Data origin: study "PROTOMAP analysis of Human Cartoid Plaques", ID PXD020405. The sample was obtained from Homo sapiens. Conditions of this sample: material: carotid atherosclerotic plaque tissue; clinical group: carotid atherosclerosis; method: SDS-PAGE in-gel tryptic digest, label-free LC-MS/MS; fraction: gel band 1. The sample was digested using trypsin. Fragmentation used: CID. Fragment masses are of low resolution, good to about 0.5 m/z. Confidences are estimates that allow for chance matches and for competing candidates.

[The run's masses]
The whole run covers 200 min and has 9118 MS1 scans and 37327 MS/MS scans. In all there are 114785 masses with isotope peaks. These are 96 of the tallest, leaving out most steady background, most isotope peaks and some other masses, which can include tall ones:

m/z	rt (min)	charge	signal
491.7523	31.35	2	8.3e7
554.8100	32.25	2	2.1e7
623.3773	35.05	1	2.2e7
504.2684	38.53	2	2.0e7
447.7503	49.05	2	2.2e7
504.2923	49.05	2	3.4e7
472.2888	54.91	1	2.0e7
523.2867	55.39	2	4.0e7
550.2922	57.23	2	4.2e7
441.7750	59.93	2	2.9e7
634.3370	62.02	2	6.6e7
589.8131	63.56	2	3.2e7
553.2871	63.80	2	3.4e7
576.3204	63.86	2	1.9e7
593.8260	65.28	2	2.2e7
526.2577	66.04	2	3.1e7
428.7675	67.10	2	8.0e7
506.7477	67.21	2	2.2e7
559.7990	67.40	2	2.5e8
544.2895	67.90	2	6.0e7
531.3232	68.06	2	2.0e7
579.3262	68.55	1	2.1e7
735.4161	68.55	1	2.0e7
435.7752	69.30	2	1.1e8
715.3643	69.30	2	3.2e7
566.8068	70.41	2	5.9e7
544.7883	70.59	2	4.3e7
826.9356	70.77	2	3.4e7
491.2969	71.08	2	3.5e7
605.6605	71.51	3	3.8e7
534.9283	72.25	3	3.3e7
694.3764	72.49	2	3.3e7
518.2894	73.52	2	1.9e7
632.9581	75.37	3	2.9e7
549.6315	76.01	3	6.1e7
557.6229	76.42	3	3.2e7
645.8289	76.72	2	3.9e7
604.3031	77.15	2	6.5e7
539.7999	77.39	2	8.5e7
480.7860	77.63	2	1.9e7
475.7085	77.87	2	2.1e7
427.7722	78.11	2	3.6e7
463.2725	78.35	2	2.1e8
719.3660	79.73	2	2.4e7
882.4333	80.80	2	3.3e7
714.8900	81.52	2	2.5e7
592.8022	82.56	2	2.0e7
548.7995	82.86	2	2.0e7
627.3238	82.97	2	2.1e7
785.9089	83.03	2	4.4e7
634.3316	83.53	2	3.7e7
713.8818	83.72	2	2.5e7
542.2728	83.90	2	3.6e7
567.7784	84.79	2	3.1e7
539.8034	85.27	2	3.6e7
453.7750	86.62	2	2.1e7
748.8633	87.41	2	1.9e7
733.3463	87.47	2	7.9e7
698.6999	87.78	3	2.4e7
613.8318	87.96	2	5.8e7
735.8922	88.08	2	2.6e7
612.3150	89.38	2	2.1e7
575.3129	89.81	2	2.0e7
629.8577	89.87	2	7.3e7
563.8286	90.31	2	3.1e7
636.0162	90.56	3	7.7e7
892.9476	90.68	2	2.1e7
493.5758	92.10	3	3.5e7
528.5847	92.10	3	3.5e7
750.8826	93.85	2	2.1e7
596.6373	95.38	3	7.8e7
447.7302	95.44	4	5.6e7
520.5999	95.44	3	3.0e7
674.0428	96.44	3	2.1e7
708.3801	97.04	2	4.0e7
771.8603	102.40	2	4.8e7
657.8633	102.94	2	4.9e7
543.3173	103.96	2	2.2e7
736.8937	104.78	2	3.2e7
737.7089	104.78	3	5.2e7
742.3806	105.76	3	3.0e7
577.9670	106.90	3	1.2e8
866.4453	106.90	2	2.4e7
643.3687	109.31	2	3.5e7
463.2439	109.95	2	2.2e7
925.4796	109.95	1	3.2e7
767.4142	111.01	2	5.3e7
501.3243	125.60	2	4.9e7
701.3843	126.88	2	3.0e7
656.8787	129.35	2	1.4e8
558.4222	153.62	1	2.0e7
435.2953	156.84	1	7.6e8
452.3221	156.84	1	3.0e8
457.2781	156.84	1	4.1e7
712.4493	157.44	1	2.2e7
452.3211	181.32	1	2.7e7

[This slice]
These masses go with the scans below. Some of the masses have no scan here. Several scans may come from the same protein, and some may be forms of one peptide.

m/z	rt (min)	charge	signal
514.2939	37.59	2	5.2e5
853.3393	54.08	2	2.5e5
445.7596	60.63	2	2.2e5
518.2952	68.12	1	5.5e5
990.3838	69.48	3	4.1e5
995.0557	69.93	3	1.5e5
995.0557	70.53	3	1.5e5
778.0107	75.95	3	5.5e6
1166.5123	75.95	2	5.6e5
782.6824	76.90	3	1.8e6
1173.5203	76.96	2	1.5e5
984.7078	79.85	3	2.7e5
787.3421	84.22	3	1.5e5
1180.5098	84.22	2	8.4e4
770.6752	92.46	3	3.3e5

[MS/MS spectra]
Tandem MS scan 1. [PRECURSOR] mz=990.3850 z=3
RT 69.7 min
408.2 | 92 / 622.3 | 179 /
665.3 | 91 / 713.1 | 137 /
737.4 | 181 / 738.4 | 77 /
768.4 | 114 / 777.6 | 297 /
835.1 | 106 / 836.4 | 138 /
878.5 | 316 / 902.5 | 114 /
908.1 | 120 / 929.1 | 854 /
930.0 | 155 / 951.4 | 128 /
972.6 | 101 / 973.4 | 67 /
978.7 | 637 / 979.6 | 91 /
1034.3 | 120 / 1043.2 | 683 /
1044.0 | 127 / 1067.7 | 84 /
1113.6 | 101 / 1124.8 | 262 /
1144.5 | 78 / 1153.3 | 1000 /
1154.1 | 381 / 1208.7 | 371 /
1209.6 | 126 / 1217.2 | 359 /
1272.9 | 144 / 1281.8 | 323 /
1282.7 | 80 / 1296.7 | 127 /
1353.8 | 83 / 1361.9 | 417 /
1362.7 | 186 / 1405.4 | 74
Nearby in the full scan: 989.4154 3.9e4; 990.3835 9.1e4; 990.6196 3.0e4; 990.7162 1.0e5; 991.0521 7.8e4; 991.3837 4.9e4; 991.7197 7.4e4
Sequence: C(+57.02)SC(+57.02)EQGYEVTSDEKGC(+57.02)QDVDEC(+57.02)ASR, 99%
Source protein: Latent-transforming growth factor beta-binding protein 2 (LTBP2, Q14767)
Fragment matches: b3 = 408.2; y5 = 622.3; b5 = 665.3; y12^2+ = 713.1; y6 = 737.4; y6 M+1 = 738.4; y13-H2O^2+ = 768.4; y13^2+ = 777.6; y14^2+ = 835.1; y7 = 836.4; y15^2+ = 878.5; y23^3+ = 908.1; y16^2+ = 929.1; y8 = 951.4; y17^2+ = 978.7; y18^2+ = 1043.2; b18^2+ = 1067.7; y19^2+ = 1124.8; y20^2+ = 1153.3; y21^2+ = 1217.2; y22^2+ = 1281.8; y11 = 1296.7; y23^2+ = 1361.9; y24^2+ = 1405.4

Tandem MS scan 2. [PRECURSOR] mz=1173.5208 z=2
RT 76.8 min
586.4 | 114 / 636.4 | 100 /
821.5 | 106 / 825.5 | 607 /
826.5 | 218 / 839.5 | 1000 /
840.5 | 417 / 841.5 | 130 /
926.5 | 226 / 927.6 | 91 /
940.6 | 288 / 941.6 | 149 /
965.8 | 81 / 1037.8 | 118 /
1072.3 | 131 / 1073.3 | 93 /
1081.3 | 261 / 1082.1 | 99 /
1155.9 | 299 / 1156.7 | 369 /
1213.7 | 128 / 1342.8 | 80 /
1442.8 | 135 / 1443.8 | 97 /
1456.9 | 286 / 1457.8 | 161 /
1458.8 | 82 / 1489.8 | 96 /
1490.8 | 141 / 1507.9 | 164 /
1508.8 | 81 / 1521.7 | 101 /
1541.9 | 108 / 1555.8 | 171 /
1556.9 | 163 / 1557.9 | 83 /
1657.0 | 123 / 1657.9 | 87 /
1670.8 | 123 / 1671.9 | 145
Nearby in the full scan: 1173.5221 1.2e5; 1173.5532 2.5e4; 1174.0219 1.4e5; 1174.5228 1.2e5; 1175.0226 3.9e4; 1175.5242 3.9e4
Sequence: GQSGSC(+57.02)VDVNEC(+57.02)LTPGVC(+71.04)AHGK, 70% / something unlisted, 30%
Source protein: Latent-transforming growth factor beta-binding protein 2 (LTBP2, Q14767), if the peptide is right
Fragment matches: y5 = 586.4; y8-H2O = 821.5; y8 = 839.5; y8 M+1 = 840.5; y9 = 940.6; y9 M+1 = 941.6; y19^2+ = 1037.8; y20^2+ = 1081.3; y11 = 1213.7; y12 = 1342.8; y13 = 1456.9; y13 M+1 = 1457.8; b14-H2O = 1489.8; b14-NH3 = 1490.8; y14 = 1555.8; y14 M+1 = 1556.9; y15 = 1670.8; y15 M+1 = 1671.9

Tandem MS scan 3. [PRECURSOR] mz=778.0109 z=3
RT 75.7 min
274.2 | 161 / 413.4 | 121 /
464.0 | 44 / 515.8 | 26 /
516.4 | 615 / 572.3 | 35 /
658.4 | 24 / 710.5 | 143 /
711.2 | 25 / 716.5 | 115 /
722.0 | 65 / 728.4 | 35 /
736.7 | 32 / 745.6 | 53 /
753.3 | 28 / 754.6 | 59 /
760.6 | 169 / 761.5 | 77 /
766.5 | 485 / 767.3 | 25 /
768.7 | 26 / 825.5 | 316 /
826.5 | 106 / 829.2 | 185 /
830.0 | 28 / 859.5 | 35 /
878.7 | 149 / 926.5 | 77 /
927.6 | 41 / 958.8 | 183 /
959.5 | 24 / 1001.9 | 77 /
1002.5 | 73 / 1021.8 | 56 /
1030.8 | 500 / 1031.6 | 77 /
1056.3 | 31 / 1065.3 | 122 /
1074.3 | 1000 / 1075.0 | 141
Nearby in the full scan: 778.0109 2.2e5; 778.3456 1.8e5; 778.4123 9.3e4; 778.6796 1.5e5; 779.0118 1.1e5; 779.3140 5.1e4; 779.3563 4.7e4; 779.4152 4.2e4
Sequence: GQSGSC(+57.02)VDVNEC(+57.02)LTPGVC(+57.02)AHGK, 99%
Source protein: Latent-transforming growth factor beta-binding protein 2 (LTBP2, Q14767)
Fragment matches: y8^2+ = 413.4; y5 = 572.3; y20^3+ = 716.5; y13^2+ = 722.0; y7 = 728.4; y8 = 825.5; y8 M+1 = 826.5; y15^2+ = 829.2; y16^2+ = 878.7; y9 = 926.5; y9 M+1 = 927.6; y17^2+ = 958.8; y18^2+ = 1001.9; y19^2+ = 1030.8; b20^2+ or y20-H2O^2+ = 1065.3; y20^2+ = 1074.3

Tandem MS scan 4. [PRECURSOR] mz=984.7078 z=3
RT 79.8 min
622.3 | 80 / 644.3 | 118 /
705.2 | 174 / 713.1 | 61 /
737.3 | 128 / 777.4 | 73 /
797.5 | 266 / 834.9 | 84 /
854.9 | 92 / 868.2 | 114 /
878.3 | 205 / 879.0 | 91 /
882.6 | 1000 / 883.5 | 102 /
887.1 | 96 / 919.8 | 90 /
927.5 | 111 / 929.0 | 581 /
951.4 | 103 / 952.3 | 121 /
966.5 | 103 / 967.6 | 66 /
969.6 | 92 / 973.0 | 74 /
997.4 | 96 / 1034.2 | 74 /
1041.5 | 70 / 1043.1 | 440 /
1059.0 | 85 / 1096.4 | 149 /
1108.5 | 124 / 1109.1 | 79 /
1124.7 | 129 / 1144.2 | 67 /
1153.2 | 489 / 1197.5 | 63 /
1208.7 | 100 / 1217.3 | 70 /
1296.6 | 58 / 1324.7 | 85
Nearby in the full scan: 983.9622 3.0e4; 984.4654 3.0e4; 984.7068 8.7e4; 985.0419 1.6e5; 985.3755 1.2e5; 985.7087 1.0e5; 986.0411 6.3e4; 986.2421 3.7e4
Compared with scan 1, the neutral mass is about 17.03 Da lighter. Shared peaks include scan 1's y13^2+, y14^2+, y15^2+, y16^2+, y18^2+, y19^2+, y20^2+ and y21^2+. Shifted by that mass, divided by the ion's charge: scan 1's b18^2+ to 1059.0.
Sequence: C(+39.99)SC(+57.02)EQGYEVTSDEKGC(+57.02)QDVDEC(+57.02)ASR, 70% / something unlisted, 30%
Source protein: Latent-transforming growth factor beta-binding protein 2 (LTBP2, Q14767), if the peptide is right
Fragment matches: y5 = 622.3; b6 = 705.2; y12^2+ = 713.1; y6 = 737.3; y13^2+ = 777.4; y14^2+ = 834.9; y22^3+ = 854.9; b7 = 868.2; y15^2+ = 878.3; y16^2+ = 929.0; y8 = 951.4; y17-H2O^2+ = 969.6; b8 = 997.4; y18^2+ = 1043.1; b18^2+ = 1059.0; b9 = 1096.4; b19^2+ = 1108.5; y19^2+ = 1124.7; y20^2+ = 1153.2; b10 = 1197.5; y21^2+ = 1217.3; y11 = 1296.6

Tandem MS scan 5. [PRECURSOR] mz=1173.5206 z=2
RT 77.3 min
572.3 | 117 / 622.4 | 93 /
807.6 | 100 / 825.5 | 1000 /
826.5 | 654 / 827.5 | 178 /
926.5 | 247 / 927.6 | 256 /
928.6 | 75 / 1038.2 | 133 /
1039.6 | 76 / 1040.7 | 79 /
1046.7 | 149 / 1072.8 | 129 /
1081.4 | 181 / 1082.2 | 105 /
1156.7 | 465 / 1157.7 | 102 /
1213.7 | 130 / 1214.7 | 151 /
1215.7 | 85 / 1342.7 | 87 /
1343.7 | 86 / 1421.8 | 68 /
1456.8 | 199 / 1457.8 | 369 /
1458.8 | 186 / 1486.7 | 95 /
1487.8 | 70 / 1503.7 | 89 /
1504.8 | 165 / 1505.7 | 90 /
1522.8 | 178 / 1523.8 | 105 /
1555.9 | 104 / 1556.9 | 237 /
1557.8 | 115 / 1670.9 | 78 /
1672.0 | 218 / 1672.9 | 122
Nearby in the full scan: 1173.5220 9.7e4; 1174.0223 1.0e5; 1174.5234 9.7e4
Sequence: GQSGSC(+57.02)VDVNEC(+71.04)LTPGVC(+57.02)AHGK, 40% / something unlisted, 60%
Source protein: Latent-transforming growth factor beta-binding protein 2 (LTBP2, Q14767), if the peptide is right
Fragment matches: y5 = 572.3; y8-H2O = 807.6; y8 = 825.5; y8 M+1 = 826.5; y9 = 926.5; y10 = 1039.6; y20^2+ = 1081.4; y11 = 1213.7; y12 = 1342.7; y12 M+1 = 1343.7; y13 = 1456.8; b14-H2O = 1503.7; b14-NH3 = 1504.8; b14-NH3 M+1 = 1505.7; y14 = 1555.9; y15 = 1670.9

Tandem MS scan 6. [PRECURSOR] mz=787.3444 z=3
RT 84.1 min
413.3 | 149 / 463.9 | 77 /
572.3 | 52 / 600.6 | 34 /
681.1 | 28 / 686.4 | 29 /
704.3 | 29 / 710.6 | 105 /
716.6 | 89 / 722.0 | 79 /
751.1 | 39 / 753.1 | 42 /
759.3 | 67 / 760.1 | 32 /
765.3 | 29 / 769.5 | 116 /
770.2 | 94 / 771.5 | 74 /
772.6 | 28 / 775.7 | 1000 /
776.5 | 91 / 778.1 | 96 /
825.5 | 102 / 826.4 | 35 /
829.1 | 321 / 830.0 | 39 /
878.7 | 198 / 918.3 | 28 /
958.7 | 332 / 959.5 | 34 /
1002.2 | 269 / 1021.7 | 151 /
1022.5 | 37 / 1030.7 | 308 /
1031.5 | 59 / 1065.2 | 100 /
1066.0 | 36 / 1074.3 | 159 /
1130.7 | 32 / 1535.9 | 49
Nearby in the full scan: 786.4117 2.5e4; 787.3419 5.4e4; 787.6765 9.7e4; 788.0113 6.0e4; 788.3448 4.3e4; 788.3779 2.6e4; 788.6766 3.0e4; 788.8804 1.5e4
Compared with scan 3, the neutral mass is about 28.00 Da heavier. Recurring here: that scan's y13^2+, y15^2+, y16^2+, y17^2+, y18^2+, y19^2+, y20^2+ and y20^3+.
Sequence: (+27.99)-GQSGSC(+57.02)VDVNEC(+57.02)LTPGVC(+57.02)AHGK, 85% / something unlisted, 15%
Source protein: Latent-transforming growth factor beta-binding protein 2 (LTBP2, Q14767)
Fragment matches: y8^2+ = 413.3; y9^2+ = 463.9; y5 = 572.3; y11^2+ = 600.6; b7-H2O = 686.4; b7 = 704.3; y20-H2O^3+ or y7-H2O = 710.6; y20^3+ = 716.6; y13^2+ = 722.0; y14^2+ = 771.5; y8 = 825.5; y8 M+1 = 826.4; y15^2+ = 829.1; y16^2+ = 878.7; b9 = 918.3; y17^2+ = 958.7; y18^2+ = 1002.2; y19-H2O^2+ or y10-H2O = 1021.7; y19^2+ = 1030.7; y20-H2O^2+ = 1065.2; y20^2+ = 1074.3; b14 = 1535.9

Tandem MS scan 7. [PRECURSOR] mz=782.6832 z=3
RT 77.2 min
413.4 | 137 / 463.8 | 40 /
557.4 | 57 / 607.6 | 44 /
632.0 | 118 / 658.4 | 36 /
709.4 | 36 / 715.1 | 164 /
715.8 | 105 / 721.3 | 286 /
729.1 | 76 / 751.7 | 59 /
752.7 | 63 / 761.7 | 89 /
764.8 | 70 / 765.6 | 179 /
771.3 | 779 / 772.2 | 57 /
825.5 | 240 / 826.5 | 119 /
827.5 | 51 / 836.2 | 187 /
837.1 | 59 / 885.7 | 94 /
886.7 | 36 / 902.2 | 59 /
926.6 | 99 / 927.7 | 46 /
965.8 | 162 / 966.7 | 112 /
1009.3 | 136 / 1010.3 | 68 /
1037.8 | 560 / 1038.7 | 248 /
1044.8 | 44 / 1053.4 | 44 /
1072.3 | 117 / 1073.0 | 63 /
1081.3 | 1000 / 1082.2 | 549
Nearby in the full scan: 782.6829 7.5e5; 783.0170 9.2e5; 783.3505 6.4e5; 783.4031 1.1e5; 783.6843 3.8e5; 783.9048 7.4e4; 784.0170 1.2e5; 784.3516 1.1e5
Against scan 3, the neutral mass is about 14.02 Da heavier. Recurring here: that scan's y8, y8^2+ and y9. Shifted by that mass, divided by the ion's charge: scan 3's y13^2+ to 729.1, y15^2+ to 836.2, y16^2+ to 885.7, y17^2+ to 965.8, y18^2+ to 1009.3.
Sequence: GQSGSC(+57.02)VDVNEC(+71.04)LTPGVC(+57.02)AHGK, 70% / something unlisted, 30%
Source protein: Latent-transforming growth factor beta-binding protein 2 (LTBP2, Q14767), if the peptide is right
Fragment matches: y8^2+ = 413.4; y9^2+ = 463.8; y11^2+ = 607.6; y20^3+ = 721.3; y13^2+ = 729.1; b14^2+ = 761.7; y8 = 825.5; y8 M+1 = 826.5; y15^2+ = 836.2; y16^2+ = 885.7; y9 = 926.6; y9 M+1 = 927.7; y17^2+ = 965.8; y18^2+ = 1009.3; y19^2+ = 1037.8; b20^2+ or y20-H2O^2+ = 1072.3; y20^2+ = 1081.3

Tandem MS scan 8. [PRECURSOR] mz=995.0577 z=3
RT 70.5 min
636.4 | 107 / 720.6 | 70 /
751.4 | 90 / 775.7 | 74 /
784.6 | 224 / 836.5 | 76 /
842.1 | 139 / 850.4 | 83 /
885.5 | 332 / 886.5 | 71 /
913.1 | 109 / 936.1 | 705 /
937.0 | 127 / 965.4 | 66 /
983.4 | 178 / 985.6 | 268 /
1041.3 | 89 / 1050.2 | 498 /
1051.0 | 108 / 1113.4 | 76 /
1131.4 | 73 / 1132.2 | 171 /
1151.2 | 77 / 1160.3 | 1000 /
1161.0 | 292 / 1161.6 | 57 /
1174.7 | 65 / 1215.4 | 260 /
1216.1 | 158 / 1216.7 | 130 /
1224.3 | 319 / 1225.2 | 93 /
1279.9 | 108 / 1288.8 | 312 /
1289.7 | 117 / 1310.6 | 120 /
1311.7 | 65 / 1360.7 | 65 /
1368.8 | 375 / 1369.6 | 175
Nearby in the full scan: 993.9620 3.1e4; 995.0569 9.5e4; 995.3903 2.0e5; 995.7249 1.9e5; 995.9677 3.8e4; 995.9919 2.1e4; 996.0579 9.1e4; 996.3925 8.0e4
Sequence: none found

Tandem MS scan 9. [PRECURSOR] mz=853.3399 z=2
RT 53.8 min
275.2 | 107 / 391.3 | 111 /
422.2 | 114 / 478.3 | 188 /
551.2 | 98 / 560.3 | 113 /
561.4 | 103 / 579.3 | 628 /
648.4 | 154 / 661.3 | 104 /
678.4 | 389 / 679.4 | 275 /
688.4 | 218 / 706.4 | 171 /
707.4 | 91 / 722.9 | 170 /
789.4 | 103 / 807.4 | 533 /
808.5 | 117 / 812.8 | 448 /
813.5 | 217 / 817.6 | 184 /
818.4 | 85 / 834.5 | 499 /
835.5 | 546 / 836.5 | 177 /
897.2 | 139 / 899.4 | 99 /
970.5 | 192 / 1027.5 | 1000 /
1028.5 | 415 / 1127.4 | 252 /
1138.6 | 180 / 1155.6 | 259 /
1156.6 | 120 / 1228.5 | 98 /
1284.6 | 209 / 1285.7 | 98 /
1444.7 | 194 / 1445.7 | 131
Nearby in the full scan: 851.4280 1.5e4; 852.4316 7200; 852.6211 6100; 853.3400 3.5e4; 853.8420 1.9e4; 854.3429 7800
Sequence: C(+71.04)SC(+57.02)EQGYEVTSDEK, 75% / something unlisted, 25%
Source protein: Latent-transforming growth factor beta-binding protein 2 (LTBP2, Q14767), if the peptide is right
Fragment matches: y3 = 391.3; b3 = 422.2; y4 = 478.3; b4 = 551.2; y5 = 579.3; y6-NH3 or b5-H2O = 661.3; y6 = 678.4; y12^2+ = 722.9; y7-H2O = 789.4; y7 = 807.4; y7 M+1 = 808.5; b7 = 899.4; y8 = 970.5; y9 = 1027.5; b9 = 1127.4; y10-NH3 = 1138.6; y10 = 1155.6; y10 M+1 = 1156.6; b10 = 1228.5; y11 = 1284.6; y11 M+1 = 1285.7; y12 = 1444.7; y12 M+1 = 1445.7

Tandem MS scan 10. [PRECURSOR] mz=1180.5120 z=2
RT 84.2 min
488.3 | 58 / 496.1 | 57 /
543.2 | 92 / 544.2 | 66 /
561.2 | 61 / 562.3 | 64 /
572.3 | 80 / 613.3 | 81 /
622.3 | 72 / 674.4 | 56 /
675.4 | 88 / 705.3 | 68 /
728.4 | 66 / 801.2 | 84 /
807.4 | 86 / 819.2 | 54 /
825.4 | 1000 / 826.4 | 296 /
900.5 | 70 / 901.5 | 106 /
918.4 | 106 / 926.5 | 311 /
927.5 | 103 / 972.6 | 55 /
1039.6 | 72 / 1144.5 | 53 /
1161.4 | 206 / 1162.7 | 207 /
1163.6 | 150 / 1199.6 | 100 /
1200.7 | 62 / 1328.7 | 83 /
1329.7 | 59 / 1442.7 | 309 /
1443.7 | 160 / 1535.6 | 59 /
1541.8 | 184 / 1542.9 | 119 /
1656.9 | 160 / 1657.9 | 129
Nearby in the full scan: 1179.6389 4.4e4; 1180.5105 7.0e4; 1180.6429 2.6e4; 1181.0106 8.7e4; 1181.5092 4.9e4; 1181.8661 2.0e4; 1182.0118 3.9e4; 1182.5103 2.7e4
Sequence: (+27.99)-GQSGSC(+57.02)VDVNEC(+57.02)LTPGVC(+57.02)AHGK, 30% / something unlisted, 70%
Source protein: Latent-transforming growth factor beta-binding protein 2 (LTBP2, Q14767), if the peptide is right
Fragment matches: y5 = 572.3; y7 = 728.4; b8-H2O = 801.2; y8-H2O = 807.4; b8 = 819.2; y8 = 825.4; y8 M+1 = 826.4; b9-H2O = 900.5; b9-NH3 = 901.5; b9 = 918.4; y9 = 926.5; y9 M+1 = 927.5; y10 = 1039.6; b11-NH3 = 1144.5; b11 = 1161.4; y11 = 1199.6; y11 M+1 = 1200.7; y12 = 1328.7; y12 M+1 = 1329.7; y13 = 1442.7; y13 M+1 = 1443.7; b14 = 1535.6; y14 = 1541.8; y14 M+1 = 1542.9; y15 = 1656.9; y15 M+1 = 1657.9

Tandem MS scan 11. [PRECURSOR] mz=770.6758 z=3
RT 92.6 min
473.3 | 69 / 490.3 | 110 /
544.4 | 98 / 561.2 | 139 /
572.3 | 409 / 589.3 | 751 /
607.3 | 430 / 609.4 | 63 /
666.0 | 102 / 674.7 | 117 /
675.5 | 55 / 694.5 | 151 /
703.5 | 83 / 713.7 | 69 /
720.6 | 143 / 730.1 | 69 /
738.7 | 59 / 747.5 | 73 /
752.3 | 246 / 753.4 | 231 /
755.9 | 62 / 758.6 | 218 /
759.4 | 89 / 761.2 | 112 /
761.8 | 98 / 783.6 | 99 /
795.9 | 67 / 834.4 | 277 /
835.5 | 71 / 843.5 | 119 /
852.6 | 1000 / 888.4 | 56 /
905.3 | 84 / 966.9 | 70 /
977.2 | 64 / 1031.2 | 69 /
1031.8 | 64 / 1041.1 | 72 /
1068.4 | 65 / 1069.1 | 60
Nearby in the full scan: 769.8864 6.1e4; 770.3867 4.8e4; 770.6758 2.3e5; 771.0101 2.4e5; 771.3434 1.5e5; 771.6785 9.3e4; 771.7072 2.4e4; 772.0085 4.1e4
Sequence: C(+57.02)AAGATNVC(+57.02)GPGTC(+57.02)VNLPDGYR, 90%
Source protein: Latent-transforming growth factor beta-binding protein 2 (LTBP2, Q14767)
Fragment matches: y5-H2O = 589.3; y5 = 607.3; b13^2+ = 609.4; y12-H2O^2+ = 666.0; y12^2+ = 674.7; y13-H2O^2+ = 694.5; y13^2+ = 703.5; y14^2+ = 783.6; b16^2+ = 795.9; y7 = 834.4; y7 M+1 = 835.5; b17-H2O^2+ = 843.5; b17^2+ = 852.6; b9-NH3 = 888.4; b9 = 905.3; y18-H2O^2+ = 966.9; b21^2+ = 1068.4

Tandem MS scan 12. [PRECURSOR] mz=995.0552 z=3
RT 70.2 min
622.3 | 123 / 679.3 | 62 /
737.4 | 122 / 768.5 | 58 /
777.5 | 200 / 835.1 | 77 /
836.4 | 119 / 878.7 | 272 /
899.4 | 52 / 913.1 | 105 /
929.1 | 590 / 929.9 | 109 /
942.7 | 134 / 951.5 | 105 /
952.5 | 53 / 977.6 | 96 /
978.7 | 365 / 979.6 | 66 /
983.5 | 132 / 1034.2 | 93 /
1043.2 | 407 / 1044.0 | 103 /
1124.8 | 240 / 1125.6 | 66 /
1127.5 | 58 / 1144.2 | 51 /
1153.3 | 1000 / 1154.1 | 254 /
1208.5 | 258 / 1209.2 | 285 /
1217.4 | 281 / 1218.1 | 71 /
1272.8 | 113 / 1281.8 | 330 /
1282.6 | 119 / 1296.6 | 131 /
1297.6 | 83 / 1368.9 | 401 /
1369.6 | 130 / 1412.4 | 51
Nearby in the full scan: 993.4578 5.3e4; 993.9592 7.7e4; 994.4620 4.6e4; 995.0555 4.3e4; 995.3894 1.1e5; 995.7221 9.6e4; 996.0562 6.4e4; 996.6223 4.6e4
Compared with scan 1, the neutral mass is about 14.01 Da heavier. Recurring here: scan 1's y15^2+, y16^2+, y17^2+, y18^2+, y19^2+, y20^2+, y21^2+ and y22^2+. Shifted by that mass, divided by the ion's charge: scan 1's b5 to 679.3, y23^2+ to 1368.9, y23^3+ to 913.1, y24^2+ to 1412.4.
Sequence: C(+57.02)SC(+71.04)EQGYEVTSDEKGC(+57.02)QDVDEC(+57.02)ASR, 85% / something unlisted, 15%
Source protein: Latent-transforming growth factor beta-binding protein 2 (LTBP2, Q14767)
Fragment matches: y5 = 622.3; b5 = 679.3; y6 = 737.4; y13-H2O^2+ = 768.5; y13^2+ = 777.5; y14^2+ = 835.1; y7 = 836.4; y15^2+ = 878.7; b7 = 899.4; y23^3+ = 913.1; y16^2+ = 929.1; y8 = 951.5; y8 M+1 = 952.5; y17^2+ = 978.7; y18-H2O^2+ = 1034.2; y18^2+ = 1043.2; y19^2+ = 1124.8; b9 = 1127.5; y20-H2O^2+ = 1144.2; y20^2+ = 1153.3; y21^2+ = 1217.4; y22-H2O^2+ = 1272.8; y22^2+ = 1281.8; y11 = 1296.6; y23^2+ = 1368.9; y24^2+ = 1412.4

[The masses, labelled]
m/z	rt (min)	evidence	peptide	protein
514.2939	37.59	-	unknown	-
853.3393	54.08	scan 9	C(+71.04)SC(+57.02)EQGYEVTSDEK (uncertain)	LTBP2, if the peptide is right
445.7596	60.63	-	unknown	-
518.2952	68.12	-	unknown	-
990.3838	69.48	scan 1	C(+57.02)SC(+57.02)EQGYEVTSDEKGC(+57.02)QDVDEC(+57.02)ASR	LTBP2
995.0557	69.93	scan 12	C(+57.02)SC(+71.04)EQGYEVTSDEKGC(+57.02)QDVDEC(+57.02)ASR	LTBP2
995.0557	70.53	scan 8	unknown	-
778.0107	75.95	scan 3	GQSGSC(+57.02)VDVNEC(+57.02)LTPGVC(+57.02)AHGK	LTBP2
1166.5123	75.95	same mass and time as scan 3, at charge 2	GQSGSC(+57.02)VDVNEC(+57.02)LTPGVC(+57.02)AHGK	LTBP2
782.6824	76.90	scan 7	GQSGSC(+57.02)VDVNEC(+71.04)LTPGVC(+57.02)AHGK (uncertain)	LTBP2, if the peptide is right
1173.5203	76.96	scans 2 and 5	GQSGSC(+57.02)VDVNEC(+57.02)LTPGVC(+71.04)AHGK (uncertain)	LTBP2, if the peptide is right
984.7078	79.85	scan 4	C(+39.99)SC(+57.02)EQGYEVTSDEKGC(+57.02)QDVDEC(+57.02)ASR (uncertain)	LTBP2, if the peptide is right
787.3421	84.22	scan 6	(+27.99)-GQSGSC(+57.02)VDVNEC(+57.02)LTPGVC(+57.02)AHGK	LTBP2
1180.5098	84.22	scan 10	(+27.99)-GQSGSC(+57.02)VDVNEC(+57.02)LTPGVC(+57.02)AHGK (only a guess)	LTBP2, if the peptide is right
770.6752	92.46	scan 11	C(+57.02)AAGATNVC(+57.02)GPGTC(+57.02)VNLPDGYR	LTBP2

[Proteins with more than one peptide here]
- Scans 1, 3, 6, 11 and 12: 3 peptides of Latent-transforming growth factor beta-binding protein 2 (LTBP2, Q14767). These scans cover residues 848-869, 1003-1024 and 1034-1058 of its 1821 residues. Scans 2, 4, 5, 7, 9 and 10 may belong here too.